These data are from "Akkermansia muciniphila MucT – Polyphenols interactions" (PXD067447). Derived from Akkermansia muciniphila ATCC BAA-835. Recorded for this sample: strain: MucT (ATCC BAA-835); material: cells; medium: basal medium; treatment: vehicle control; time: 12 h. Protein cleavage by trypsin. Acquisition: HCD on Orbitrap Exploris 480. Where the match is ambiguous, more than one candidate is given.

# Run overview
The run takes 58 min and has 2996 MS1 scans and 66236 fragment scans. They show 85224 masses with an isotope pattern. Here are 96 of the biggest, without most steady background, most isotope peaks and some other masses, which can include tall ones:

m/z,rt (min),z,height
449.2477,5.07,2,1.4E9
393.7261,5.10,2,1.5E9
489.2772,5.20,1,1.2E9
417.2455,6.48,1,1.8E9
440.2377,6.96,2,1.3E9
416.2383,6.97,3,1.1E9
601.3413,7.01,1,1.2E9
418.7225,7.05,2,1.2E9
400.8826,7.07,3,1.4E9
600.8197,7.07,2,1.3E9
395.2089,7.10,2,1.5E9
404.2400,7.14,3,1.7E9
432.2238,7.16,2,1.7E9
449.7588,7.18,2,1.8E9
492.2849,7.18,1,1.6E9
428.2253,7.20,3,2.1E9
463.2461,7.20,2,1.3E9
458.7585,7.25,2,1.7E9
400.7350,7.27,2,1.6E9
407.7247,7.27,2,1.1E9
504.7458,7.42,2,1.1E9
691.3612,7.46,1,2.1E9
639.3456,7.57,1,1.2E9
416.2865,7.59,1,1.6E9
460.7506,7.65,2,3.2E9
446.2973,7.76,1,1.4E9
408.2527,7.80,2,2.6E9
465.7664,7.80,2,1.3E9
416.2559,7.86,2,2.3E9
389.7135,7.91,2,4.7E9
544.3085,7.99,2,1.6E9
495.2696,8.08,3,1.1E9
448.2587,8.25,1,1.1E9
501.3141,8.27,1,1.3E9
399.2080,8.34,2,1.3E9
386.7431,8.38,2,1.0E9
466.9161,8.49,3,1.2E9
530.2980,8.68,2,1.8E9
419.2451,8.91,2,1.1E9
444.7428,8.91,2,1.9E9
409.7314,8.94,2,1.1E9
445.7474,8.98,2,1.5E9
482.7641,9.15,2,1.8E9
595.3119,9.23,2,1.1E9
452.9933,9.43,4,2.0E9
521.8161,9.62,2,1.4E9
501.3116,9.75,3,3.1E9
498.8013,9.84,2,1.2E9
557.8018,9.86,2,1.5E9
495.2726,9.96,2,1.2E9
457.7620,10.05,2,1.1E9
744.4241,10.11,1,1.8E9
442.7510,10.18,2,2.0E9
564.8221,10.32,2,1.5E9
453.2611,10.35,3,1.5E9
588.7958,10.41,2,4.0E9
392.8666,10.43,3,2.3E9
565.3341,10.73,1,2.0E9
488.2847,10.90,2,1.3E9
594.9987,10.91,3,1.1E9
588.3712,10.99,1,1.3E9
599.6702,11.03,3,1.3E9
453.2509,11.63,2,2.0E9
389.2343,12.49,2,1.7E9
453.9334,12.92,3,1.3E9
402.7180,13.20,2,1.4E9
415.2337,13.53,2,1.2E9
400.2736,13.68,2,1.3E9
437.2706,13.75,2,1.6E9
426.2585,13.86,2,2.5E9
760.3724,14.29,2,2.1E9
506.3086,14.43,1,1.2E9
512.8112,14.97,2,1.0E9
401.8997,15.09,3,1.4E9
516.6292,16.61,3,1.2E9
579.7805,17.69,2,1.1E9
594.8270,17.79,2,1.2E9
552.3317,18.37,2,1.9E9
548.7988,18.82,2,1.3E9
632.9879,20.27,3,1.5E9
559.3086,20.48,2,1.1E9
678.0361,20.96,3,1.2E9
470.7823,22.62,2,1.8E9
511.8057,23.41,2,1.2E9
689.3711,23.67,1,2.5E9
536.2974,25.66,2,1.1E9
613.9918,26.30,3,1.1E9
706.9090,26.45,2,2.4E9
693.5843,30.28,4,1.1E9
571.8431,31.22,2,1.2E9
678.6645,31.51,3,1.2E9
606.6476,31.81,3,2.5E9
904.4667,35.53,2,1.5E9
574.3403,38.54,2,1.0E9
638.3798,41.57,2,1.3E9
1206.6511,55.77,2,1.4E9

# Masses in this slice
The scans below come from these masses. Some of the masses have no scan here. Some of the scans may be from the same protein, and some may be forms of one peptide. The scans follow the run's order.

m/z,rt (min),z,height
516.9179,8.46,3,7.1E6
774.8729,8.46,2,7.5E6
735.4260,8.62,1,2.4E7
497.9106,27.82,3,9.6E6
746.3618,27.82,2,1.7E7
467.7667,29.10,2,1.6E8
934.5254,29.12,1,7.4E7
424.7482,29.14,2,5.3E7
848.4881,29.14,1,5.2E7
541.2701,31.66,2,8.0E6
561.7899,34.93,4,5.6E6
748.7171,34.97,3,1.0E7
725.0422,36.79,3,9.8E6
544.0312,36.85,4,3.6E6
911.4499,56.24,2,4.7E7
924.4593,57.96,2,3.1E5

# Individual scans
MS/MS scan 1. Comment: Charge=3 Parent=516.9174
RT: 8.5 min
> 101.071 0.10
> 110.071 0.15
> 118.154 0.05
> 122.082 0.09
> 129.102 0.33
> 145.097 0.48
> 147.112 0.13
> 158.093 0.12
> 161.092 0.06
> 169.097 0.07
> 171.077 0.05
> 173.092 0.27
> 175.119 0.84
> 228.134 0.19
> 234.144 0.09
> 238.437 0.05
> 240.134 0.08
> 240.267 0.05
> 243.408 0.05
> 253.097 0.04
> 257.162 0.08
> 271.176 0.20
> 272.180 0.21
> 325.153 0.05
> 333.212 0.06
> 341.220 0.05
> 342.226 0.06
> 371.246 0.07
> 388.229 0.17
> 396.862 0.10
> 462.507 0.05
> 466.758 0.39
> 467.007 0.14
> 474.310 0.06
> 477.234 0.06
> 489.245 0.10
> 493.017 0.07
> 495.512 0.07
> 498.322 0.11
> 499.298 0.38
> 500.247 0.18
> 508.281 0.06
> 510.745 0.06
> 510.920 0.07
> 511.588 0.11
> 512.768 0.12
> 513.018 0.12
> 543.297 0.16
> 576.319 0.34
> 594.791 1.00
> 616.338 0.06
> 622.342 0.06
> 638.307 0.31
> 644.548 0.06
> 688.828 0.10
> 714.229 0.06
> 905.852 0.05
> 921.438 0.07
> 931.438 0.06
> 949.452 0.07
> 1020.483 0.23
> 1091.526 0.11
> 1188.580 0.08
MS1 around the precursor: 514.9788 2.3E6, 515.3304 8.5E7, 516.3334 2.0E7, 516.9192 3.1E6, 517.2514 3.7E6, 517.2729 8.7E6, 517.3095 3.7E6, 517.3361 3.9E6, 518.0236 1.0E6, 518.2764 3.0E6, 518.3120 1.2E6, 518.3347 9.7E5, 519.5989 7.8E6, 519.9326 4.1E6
Putative IDs:
1. TATSPAAEDEKDVSK (prob. 99%)
Ions assigned: {"594.791": "y11²⁺", "145.097": "a2", "129.102": "y1-H2O", "638.307": "y12²⁺", "173.092": "b2", "1020.483": "y9", "147.112": "y1", "1091.526": "y10", "688.828": "y13²⁺", "234.144": "y2", "1188.580": "y11", "240.134": "int. PAA", "949.452": "y8", "510.920": "p-H2O³⁺", "333.212": "y3", "510.745": "y9²⁺", "931.438": "y8-H2O"}

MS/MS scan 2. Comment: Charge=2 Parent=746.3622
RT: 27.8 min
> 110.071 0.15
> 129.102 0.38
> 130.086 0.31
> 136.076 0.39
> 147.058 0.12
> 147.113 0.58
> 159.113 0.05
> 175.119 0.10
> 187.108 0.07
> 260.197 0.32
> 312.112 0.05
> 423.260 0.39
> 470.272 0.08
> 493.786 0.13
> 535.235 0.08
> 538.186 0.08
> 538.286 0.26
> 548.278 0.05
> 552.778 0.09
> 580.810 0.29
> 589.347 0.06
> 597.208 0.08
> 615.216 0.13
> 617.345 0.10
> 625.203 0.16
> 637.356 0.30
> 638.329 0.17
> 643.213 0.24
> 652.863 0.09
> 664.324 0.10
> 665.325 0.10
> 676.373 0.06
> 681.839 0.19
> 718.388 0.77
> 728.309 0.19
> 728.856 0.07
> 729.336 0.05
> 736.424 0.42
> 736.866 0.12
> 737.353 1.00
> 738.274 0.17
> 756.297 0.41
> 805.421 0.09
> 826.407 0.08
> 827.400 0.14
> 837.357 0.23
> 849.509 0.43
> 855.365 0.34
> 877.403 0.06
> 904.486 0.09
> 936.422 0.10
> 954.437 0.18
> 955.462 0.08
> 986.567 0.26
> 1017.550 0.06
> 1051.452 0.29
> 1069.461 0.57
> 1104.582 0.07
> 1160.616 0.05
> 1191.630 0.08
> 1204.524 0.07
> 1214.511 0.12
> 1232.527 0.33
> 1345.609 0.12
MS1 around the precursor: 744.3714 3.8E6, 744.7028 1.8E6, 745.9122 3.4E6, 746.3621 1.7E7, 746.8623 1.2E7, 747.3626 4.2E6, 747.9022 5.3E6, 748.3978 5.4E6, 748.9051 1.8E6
Putative IDs:
1. ESDC[Propionamide]HLVVDYLK (prob. 90%)
Ions assigned: {"737.353": "p-H2O²⁺", "147.113": "y1", "1069.461": "b9", "849.509": "y7", "736.424": "y6", "756.297": "b6", "136.076": "Y immonium", "423.260": "y3", "129.102": "y1-H2O", "855.365": "b7", "1232.527": "b10", "260.197": "y2", "130.086": "y1-NH3", "637.356": "y5", "1051.452": "b9-H2O", "580.810": "y9²⁺", "986.567": "y8", "538.286": "y4", "643.213": "b5", "837.357": "b7-H2O", "681.839": "y11²⁺", "954.437": "b8", "638.329": "y10²⁺", "625.203": "b5-H2O", "110.071": "H immonium", "615.216": "a5", "493.786": "y8²⁺", "1345.609": "b11", "1214.511": "b10-H2O", "936.422": "b8-H2O", "535.235": "b9²⁺", "1204.524": "a10", "1160.616": "y9", "312.112": "int. C[Propionamide]H"}

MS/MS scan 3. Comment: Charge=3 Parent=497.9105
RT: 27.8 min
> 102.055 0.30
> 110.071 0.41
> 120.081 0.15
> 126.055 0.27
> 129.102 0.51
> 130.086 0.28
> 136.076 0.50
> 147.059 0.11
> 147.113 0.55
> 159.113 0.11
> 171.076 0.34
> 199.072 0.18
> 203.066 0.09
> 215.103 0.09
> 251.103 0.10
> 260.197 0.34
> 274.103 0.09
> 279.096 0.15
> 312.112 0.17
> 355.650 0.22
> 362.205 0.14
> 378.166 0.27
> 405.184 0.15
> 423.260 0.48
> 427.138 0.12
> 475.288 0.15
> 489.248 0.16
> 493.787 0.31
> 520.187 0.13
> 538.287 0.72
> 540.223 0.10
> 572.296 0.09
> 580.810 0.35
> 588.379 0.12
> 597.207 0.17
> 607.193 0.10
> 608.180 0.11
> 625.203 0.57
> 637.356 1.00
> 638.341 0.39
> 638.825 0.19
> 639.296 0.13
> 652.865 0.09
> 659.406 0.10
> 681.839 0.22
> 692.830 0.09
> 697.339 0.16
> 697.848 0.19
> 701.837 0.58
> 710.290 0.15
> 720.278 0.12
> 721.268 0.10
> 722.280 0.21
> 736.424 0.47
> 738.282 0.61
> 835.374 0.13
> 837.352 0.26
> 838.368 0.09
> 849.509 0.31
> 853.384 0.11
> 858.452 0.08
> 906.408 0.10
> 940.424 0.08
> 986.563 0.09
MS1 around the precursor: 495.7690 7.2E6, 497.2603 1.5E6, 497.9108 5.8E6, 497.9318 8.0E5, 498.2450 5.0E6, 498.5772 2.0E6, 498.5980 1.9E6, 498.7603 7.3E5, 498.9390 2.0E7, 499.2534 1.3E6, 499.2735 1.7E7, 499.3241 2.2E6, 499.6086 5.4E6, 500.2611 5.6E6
The same neutral mass as scan 2, in a different charge state and at about the same time. The peaks in common include that scan's y4, y5, y6, y7, y8, y8²⁺, y9²⁺ and y11²⁺.
Putative IDs:
1. ESDC[Propionamide]HLVVDYLK (prob. 90%)
Ions assigned: {"637.356": "y5", "538.287": "y4", "738.282": "b6-H2O", "625.203": "b5-H2O", "147.113": "y1", "129.102": "y1-H2O", "136.076": "Y immonium", "423.260": "y3", "736.424": "y6", "110.071": "H immonium", "580.810": "y9²⁺", "260.197": "y2", "493.787": "y8²⁺", "849.509": "y7", "102.055": "a1", "130.086": "y1-NH3", "378.166": "int. VDY", "837.352": "b7-H2O", "681.839": "y11²⁺", "199.072": "b2-H2O", "312.112": "int. C[Propionamide]H", "279.096": "int. DY", "427.138": "int. DC[Propionamide]H", "251.103": "int. DY-CO", "540.223": "int. DC[Propionamide]HL", "572.296": "y9-NH3²⁺", "203.066": "int. SD", "215.103": "int. VD", "986.563": "y8"}

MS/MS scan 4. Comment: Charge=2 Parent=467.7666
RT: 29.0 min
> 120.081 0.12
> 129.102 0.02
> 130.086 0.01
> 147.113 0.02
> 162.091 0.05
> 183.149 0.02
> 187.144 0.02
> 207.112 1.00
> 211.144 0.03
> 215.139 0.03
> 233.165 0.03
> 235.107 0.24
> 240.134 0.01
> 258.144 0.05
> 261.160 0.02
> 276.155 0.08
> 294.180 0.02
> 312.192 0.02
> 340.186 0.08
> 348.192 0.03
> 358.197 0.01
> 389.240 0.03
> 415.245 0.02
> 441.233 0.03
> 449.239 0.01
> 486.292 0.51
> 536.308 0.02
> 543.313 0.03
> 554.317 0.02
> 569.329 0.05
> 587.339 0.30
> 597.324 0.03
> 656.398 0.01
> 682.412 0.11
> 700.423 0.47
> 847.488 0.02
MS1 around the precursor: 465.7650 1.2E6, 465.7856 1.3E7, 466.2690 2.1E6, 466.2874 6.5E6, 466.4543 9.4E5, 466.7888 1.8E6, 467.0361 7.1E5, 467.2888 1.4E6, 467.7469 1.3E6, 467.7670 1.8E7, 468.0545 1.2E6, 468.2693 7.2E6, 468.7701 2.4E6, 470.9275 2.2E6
Putative IDs:
1. SFLTPLEK (prob. 99%)
Ions assigned: {"207.112": "a2", "486.292": "y4", "700.423": "y6", "587.339": "y5", "235.107": "b2", "120.081": "F immonium", "682.412": "y6-H2O", "340.186": "int. PLE", "276.155": "y2", "569.329": "y5-H2O", "258.144": "y2-H2O", "441.233": "int. TPLE", "389.240": "y3", "211.144": "int. PL", "233.165": "int. FL-CO", "215.139": "int. LT", "348.192": "b3", "183.149": "int. PL-CO", "147.113": "y1", "294.180": "int. LTP-H2O", "312.192": "int. LTP", "187.144": "int. LT-CO", "415.245": "y7-H2O²⁺", "847.488": "y7", "261.160": "int. FL", "129.102": "y1-H2O", "130.086": "y1-NH3", "449.239": "b4"}

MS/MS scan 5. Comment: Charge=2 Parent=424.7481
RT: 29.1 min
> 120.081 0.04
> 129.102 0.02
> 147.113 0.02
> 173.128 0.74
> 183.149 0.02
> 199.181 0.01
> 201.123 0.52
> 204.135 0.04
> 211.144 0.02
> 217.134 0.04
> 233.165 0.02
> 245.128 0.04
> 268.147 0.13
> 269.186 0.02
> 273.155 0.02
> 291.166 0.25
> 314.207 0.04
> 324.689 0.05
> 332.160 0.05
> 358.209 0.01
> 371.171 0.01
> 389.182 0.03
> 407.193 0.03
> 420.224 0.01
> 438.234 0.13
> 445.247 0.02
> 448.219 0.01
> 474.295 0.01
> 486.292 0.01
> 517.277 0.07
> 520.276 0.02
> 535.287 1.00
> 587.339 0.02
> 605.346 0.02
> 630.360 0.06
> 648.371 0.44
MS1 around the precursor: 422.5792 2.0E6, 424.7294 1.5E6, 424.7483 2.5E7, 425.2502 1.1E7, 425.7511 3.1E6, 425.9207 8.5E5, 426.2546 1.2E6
Putative IDs:
1. SLLPFSGK (prob. 99%)
Ions assigned: {"535.287": "y5", "173.128": "a2", "201.123": "b2", "648.371": "y6", "291.166": "y3", "438.234": "y4", "268.147": "y5²⁺", "517.277": "y5-H2O", "630.360": "y6-H2O", "332.160": "int. PFS", "324.689": "y6²⁺", "245.128": "int. PF", "120.081": "F immonium", "204.135": "y2", "217.134": "int. PF-CO", "314.207": "b3", "389.182": "int. PFSG", "129.102": "y1-H2O", "211.144": "int. LP", "147.113": "y1", "273.155": "y3-H2O", "445.247": "int. LPFS", "183.149": "int. LP-CO", "358.209": "int. LPF", "420.224": "y4-H2O"}

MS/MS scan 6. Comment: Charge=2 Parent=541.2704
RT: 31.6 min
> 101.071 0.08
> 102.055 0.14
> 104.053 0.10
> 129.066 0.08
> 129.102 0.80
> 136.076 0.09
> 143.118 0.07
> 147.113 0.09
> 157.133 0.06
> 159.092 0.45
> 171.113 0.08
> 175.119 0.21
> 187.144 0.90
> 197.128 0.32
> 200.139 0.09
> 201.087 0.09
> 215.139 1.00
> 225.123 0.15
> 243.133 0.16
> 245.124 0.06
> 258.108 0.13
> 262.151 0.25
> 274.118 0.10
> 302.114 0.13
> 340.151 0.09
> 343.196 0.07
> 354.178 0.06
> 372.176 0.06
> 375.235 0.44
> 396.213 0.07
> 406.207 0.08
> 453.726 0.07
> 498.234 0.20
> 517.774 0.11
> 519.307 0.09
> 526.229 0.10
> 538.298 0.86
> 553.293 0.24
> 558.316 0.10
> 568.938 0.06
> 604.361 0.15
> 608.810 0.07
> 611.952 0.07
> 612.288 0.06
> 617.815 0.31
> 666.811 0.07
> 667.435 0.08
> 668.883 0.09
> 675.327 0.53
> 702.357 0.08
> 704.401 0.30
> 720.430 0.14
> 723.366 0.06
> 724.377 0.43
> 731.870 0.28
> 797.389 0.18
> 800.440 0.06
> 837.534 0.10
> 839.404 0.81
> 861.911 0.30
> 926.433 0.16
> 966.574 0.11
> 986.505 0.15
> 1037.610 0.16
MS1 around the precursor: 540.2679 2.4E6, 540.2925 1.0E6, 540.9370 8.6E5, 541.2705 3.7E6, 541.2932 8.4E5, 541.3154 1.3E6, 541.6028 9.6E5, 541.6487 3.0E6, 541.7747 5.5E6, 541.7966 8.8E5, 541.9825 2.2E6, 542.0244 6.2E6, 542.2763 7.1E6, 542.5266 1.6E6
Putative IDs:
1. EIDWYLSR (prob. 99%)
Ions assigned: {"215.139": "a2", "538.298": "y4", "839.404": "y6", "159.092": "W immonium", "375.235": "y3", "724.377": "y5", "262.151": "y2", "175.119": "y1", "243.133": "b2", "225.123": "b2-H2O", "102.055": "a1", "302.114": "int. DW", "526.229": "b4-H2O", "274.118": "int. DW-CO", "340.151": "b3-H2O", "136.076": "Y immonium", "354.178": "y5-NH3²⁺", "245.124": "y2-NH3"}

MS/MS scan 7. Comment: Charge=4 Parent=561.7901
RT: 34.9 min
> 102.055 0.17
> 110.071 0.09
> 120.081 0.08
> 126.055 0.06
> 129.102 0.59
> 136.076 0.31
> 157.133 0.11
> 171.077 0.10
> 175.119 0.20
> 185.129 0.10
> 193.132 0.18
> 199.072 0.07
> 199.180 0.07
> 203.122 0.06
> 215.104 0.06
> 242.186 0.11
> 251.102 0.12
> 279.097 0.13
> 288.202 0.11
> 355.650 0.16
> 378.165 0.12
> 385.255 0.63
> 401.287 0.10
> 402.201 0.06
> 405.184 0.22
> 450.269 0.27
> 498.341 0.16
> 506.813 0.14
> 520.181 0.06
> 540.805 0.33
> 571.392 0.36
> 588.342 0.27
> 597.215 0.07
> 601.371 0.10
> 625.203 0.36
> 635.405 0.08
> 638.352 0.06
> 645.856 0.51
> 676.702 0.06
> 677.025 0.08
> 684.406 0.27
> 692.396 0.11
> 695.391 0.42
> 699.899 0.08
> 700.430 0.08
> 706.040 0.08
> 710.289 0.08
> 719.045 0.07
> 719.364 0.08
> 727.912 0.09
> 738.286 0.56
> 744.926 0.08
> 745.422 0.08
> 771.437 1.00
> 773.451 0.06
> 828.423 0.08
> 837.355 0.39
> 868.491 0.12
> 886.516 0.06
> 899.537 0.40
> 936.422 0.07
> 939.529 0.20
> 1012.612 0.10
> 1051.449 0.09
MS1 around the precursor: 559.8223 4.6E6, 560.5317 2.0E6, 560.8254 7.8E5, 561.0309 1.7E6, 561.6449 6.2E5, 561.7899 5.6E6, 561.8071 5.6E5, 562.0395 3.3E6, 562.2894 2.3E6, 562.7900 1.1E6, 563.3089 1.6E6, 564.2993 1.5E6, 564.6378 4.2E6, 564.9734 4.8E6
Putative IDs:
1. ESDC[Propionamide]HLVVDYLKSGELPLR (prob. 70%)
2. none of these (prob. 30%)
Ions assigned: {"771.437": "y7", "385.255": "y3", "738.286": "b6-H2O", "645.856": "y11²⁺", "695.391": "y12²⁺", "899.537": "y8", "837.355": "b7-H2O", "625.203": "b5-H2O", "136.076": "Y immonium", "450.269": "y8²⁺", "588.342": "y10²⁺", "684.406": "y6", "175.119": "y1", "193.132": "y3²⁺", "102.055": "a1", "498.341": "y4", "506.813": "y9²⁺", "279.097": "int. DY", "378.165": "int. VDY", "251.102": "int. DY-CO", "288.202": "y2", "242.186": "int. LK", "1012.612": "y9", "110.071": "H immonium", "1051.449": "b9-H2O", "745.422": "y13²⁺ iso1", "744.926": "y13²⁺", "199.072": "b2-H2O", "936.422": "b8-H2O", "638.352": "y16³⁺", "215.104": "int. VD", "402.201": "int. KSGE"}

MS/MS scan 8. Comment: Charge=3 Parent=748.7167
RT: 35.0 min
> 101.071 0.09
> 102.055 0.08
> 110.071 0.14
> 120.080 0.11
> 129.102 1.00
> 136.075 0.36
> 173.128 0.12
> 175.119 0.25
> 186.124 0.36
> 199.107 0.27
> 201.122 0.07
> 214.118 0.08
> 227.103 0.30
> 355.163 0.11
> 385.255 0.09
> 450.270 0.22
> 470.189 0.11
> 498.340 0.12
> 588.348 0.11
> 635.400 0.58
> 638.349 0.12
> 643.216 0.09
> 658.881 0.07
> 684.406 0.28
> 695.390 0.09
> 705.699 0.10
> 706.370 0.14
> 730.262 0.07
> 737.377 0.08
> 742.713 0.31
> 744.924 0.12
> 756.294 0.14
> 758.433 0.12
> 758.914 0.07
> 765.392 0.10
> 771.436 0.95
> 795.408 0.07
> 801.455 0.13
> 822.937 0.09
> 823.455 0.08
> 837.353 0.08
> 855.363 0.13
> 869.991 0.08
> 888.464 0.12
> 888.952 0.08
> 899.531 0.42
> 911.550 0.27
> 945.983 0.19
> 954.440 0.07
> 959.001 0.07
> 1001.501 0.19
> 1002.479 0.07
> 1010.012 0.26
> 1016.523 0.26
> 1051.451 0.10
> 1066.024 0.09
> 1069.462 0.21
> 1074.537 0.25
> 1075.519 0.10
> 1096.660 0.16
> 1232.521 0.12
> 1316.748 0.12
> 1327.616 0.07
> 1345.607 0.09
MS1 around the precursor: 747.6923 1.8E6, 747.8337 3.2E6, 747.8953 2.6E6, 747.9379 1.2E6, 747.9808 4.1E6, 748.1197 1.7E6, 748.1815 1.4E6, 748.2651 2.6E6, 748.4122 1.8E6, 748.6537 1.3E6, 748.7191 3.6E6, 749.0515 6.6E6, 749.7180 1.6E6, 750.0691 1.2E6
Compared with scan 2, this peptide measures about 752.42 Da heavier. Recurring here: scan 2's b5, b6, b7, b8, b9, b10 and b11. Shifted by that mass, divided by the ion's charge: scan 2's y1 to 899.531 (y8 here), y8²⁺ to 869.991 (y15²⁺ here).
Putative IDs:
1. ESDC[Propionamide]HLVVDYLKSGELPLR (prob. 70%)
2. none of these (prob. 30%)
Ions assigned: {"771.436": "y7", "899.531": "y8", "136.075": "Y immonium", "742.713": "p-H2O³⁺", "684.406": "y6", "175.119": "y1", "450.270": "y8²⁺", "1069.462": "b9", "756.294": "b6", "110.071": "H immonium", "855.363": "b7", "744.924": "y13²⁺", "1232.521": "b10", "498.340": "y4", "638.349": "y16³⁺", "588.348": "y10²⁺", "1051.451": "b9-H2O", "705.699": "y18³⁺", "385.255": "y3", "695.390": "y12²⁺", "1345.607": "b11", "643.216": "b5", "102.055": "a1", "869.991": "y15²⁺", "837.353": "b7-H2O", "954.440": "b8"}

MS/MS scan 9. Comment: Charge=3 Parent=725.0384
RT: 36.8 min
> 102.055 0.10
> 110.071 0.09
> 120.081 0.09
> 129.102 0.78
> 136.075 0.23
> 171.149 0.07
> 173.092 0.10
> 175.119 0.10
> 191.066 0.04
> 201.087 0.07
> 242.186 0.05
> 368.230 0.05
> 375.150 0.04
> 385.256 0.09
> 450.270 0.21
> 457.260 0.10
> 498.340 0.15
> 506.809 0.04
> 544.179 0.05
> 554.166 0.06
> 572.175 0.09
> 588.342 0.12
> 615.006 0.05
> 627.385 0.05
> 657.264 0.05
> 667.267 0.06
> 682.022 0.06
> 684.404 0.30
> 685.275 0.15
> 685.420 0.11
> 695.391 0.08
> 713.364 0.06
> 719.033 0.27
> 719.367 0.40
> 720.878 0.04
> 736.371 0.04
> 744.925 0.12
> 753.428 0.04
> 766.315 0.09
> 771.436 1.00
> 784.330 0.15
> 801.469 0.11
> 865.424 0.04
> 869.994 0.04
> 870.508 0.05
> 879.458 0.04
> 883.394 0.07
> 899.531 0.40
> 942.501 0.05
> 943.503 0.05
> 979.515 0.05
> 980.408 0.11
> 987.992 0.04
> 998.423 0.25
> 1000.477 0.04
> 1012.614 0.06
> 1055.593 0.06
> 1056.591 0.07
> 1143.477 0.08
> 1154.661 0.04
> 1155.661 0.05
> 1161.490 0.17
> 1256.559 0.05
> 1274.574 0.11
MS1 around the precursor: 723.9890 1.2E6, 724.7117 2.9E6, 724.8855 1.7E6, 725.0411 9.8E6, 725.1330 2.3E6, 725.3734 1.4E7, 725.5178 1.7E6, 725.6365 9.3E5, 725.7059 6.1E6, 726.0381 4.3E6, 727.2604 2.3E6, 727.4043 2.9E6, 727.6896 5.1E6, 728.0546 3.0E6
Putative IDs:
1. ESDCHLVVDYLKSGELPLR (prob. 99%)
Ions assigned: {"771.436": "y7", "719.367": "p-NH3³⁺", "899.531": "y8", "684.404": "y6", "719.033": "p-H2O³⁺", "998.423": "b9", "136.075": "Y immonium", "450.270": "y8²⁺", "1161.490": "b10", "498.340": "y4", "784.330": "b7", "588.342": "y10²⁺", "744.925": "y13²⁺", "801.469": "y14²⁺", "980.408": "b9-H2O", "1274.574": "b11", "175.119": "y1", "102.055": "a1", "572.175": "b5", "385.256": "y3", "766.315": "b7-H2O", "110.071": "H immonium", "1143.477": "b10-H2O", "695.391": "y12²⁺", "883.394": "b8", "554.166": "b5-H2O", "682.022": "y18³⁺", "1012.614": "y9", "627.385": "y5", "368.230": "y3-NH3", "1256.559": "b11-H2O", "544.179": "a5", "242.186": "int. LK", "869.994": "y15²⁺", "753.428": "y7-H2O", "506.809": "y9²⁺"}
Looks chimeric with: VVDIRPFDLVVVKDDSPSGD, charge 3, m/z 724.71; its peaks: y2 191.066, y4 375.150, b8 942.501, b9 1055.593, b10 1154.661

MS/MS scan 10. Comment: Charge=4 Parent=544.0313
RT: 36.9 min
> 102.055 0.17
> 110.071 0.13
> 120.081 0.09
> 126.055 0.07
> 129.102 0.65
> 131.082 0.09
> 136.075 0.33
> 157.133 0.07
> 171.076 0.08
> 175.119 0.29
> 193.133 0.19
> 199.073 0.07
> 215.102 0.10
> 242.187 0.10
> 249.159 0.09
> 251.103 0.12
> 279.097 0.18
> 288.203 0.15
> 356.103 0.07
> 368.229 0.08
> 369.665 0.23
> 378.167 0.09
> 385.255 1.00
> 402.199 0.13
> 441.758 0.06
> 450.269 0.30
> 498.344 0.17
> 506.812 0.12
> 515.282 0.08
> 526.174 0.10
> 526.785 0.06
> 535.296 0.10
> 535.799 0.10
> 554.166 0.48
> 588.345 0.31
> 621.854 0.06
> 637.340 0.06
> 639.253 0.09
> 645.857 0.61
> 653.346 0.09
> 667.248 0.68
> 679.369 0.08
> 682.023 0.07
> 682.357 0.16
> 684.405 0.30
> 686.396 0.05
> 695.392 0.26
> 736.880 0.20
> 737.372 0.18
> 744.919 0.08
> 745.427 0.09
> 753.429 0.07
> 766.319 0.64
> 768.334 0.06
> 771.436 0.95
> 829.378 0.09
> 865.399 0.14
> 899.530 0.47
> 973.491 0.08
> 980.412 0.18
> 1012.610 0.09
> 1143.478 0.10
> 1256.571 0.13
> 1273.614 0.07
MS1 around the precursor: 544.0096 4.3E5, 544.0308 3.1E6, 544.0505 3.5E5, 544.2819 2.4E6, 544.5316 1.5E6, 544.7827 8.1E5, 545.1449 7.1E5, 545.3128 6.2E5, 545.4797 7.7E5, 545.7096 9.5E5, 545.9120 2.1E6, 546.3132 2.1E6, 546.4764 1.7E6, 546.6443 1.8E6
The same neutral mass as scan 9, in a different charge state and at about the same time. The peaks in common include that scan's y8, y8²⁺, y9, y9²⁺, y10²⁺, y12²⁺, y13²⁺ and y18³⁺.
Putative IDs:
1. ESDCHLVVDYLKSGELPLR (prob. 99%)
Ions assigned: {"385.255": "y3", "771.436": "y7", "667.248": "b6-H2O", "766.319": "b7-H2O", "645.857": "y11²⁺", "554.166": "b5-H2O", "899.530": "y8", "136.075": "Y immonium", "588.345": "y10²⁺", "684.405": "y6", "450.269": "y8²⁺", "175.119": "y1", "695.392": "y12²⁺", "193.133": "y3²⁺", "980.412": "b9-H2O", "279.097": "int. DY", "102.055": "a1", "498.344": "y4", "682.357": "y18³⁺ iso1", "288.203": "y2", "1256.571": "b11-H2O", "110.071": "H immonium", "402.199": "int. KSGE", "506.812": "y9²⁺", "251.103": "int. DY-CO", "242.187": "int. LK", "1143.478": "b10-H2O", "215.102": "int. VD", "378.167": "int. VDY", "745.427": "y13²⁺ iso1", "829.378": "b15-H2O²⁺", "1012.610": "y9", "368.229": "y3-NH3", "744.919": "y13²⁺", "753.429": "y7-H2O", "682.023": "y18³⁺", "199.073": "b2-H2O", "356.103": "int. DCH", "441.758": "y8-NH3²⁺", "637.340": "y11-NH3²⁺"}

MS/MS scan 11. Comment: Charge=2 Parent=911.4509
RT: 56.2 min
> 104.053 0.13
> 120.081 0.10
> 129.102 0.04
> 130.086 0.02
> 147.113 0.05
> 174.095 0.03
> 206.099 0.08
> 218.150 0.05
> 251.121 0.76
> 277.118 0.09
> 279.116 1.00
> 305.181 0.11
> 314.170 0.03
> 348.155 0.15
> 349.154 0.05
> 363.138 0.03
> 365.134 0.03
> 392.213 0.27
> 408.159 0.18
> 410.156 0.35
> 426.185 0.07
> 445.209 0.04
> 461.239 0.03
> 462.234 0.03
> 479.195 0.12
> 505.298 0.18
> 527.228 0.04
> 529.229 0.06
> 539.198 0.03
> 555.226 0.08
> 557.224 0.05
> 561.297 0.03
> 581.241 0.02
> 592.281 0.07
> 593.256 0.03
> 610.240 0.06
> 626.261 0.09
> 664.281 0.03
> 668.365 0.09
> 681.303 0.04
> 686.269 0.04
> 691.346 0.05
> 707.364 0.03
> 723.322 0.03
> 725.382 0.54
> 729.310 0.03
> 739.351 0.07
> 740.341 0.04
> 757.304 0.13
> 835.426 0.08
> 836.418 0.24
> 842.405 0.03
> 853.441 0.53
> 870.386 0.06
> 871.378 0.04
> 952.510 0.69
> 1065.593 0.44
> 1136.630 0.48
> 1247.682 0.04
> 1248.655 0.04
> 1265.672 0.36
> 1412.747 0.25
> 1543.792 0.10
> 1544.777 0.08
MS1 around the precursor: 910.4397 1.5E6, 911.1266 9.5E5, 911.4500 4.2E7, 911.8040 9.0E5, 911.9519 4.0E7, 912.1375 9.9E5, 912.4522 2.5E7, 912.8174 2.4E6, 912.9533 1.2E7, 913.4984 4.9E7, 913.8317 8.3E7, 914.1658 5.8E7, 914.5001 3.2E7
Putative IDs:
1. MFMFEALVQGYLSSAK (prob. 99%)
Ions assigned: {"279.116": "b2", "251.121": "a2", "952.510": "y9", "725.382": "y7", "853.441": "y8", "1136.630": "y11", "1065.593": "y10", "1265.672": "y12", "410.156": "b3", "392.213": "y4", "1412.747": "y13", "836.418": "y8-NH3", "505.298": "y5", "408.159": "int. MFE", "348.155": "int. FEA", "757.304": "b6", "104.053": "M immonium", "479.195": "int. MFEA", "305.181": "y3", "120.081": "F immonium", "1543.792": "y14", "668.365": "y6", "277.118": "int. FE", "555.226": "int. FMFE", "835.426": "y8-H2O", "426.185": "int. FMF", "870.386": "b7", "529.229": "a4", "147.113": "y1", "557.224": "b4", "218.150": "y2", "1248.655": "y12-NH3", "686.269": "b5", "129.102": "y1-H2O", "461.239": "int. FEAL", "314.170": "int. EAL", "729.310": "a6", "462.234": "int. QGYL", "130.086": "y1-NH3"}

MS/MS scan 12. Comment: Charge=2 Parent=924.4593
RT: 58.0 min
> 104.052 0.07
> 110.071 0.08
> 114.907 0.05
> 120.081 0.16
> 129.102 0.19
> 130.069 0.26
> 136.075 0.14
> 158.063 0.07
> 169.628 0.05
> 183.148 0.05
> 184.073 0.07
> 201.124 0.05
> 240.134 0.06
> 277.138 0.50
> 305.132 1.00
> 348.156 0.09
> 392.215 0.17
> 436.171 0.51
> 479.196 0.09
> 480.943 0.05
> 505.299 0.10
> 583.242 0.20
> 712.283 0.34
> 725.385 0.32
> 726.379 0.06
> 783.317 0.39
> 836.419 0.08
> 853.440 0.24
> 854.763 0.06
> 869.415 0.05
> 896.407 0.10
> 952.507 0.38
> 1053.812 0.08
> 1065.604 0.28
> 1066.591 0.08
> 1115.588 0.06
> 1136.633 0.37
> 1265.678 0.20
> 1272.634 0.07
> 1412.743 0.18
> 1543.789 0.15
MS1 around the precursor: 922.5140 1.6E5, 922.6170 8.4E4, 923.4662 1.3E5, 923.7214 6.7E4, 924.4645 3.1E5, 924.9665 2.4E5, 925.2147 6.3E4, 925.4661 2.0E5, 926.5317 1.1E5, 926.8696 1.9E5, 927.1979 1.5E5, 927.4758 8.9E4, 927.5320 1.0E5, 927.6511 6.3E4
Relative to scan 11, the neutral mass is about 26.02 Da heavier. The peaks in common include scan 11's y7, y8, y9, y10, y11, y12, y13 and y14. Shifted by that mass: that scan's b2 to 305.132, b3 to 436.171, b4 to 583.242, b5 to 712.283, b6 to 783.317.
Putative IDs:
1. [Delta:H(2)C(2)]-MFMFEALVQGYLSSAK (prob. 90%)
Ions assigned: {"305.132": "b2", "436.171": "b3", "277.138": "a2", "783.317": "b6", "952.507": "y9", "1136.633": "y11", "712.283": "b5", "725.385": "y7", "1065.604": "y10", "130.069": "a1", "853.440": "y8", "583.242": "b4", "1265.678": "y12", "129.102": "y1-H2O", "1412.743": "y13", "392.215": "y4", "120.081": "F immonium", "1543.789": "y14", "136.075": "Y immonium", "896.407": "b7", "505.299": "y5", "479.196": "int. MFEA", "348.156": "int. FEA", "836.419": "y8-NH3", "104.052": "M immonium", "158.063": "b1", "201.124": "y2-NH3"}

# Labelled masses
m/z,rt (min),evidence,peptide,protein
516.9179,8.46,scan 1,TATSPAAEDEKDVSK,Aminoglycoside phosphotransferase domain-containing protein (B2UL88)
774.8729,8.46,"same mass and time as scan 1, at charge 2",TATSPAAEDEKDVSK,Aminoglycoside phosphotransferase domain-containing protein (B2UL88)
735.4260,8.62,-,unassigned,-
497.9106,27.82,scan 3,ESDC[Propionamide]HLVVDYLK,Aminoglycoside phosphotransferase domain-containing protein (B2UL88)
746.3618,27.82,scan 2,ESDC[Propionamide]HLVVDYLK,Aminoglycoside phosphotransferase domain-containing protein (B2UL88)
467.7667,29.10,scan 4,SFLTPLEK,Aminoglycoside phosphotransferase domain-containing protein (B2UL88)
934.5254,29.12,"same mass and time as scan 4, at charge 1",SFLTPLEK,Aminoglycoside phosphotransferase domain-containing protein (B2UL88)
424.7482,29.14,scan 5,SLLPFSGK,Aminoglycoside phosphotransferase domain-containing protein (B2UL88)
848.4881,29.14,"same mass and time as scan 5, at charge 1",SLLPFSGK,Aminoglycoside phosphotransferase domain-containing protein (B2UL88)
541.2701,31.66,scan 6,EIDWYLSR,Aminoglycoside phosphotransferase domain-containing protein (B2UL88)
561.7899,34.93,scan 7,ESDC[Propionamide]HLVVDYLKSGELPLR (uncertain),"Aminoglycoside phosphotransferase domain-containing protein (B2UL88), if the peptide is right"
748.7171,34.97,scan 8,ESDC[Propionamide]HLVVDYLKSGELPLR (uncertain),"Aminoglycoside phosphotransferase domain-containing protein (B2UL88), if the peptide is right"
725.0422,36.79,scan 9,ESDCHLVVDYLKSGELPLR,Aminoglycoside phosphotransferase domain-containing protein (B2UL88)
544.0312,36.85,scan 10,ESDCHLVVDYLKSGELPLR,Aminoglycoside phosphotransferase domain-containing protein (B2UL88)
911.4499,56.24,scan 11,MFMFEALVQGYLSSAK,Aminoglycoside phosphotransferase domain-containing protein (B2UL88)
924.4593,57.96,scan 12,[Delta:H(2)C(2)]-MFMFEALVQGYLSSAK,Aminoglycoside phosphotransferase domain-containing protein (B2UL88)

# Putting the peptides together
- Scans 1, 2, 3, 4, 5, 6, 9, 10, 11 and 12: 7 peptides of Aminoglycoside phosphotransferase domain-containing protein (Amuc_0030, B2UL88). These scans cover residues 187-213, 257-271 and 276-307 of its 364 residues. Scans 7 and 8 may belong here too.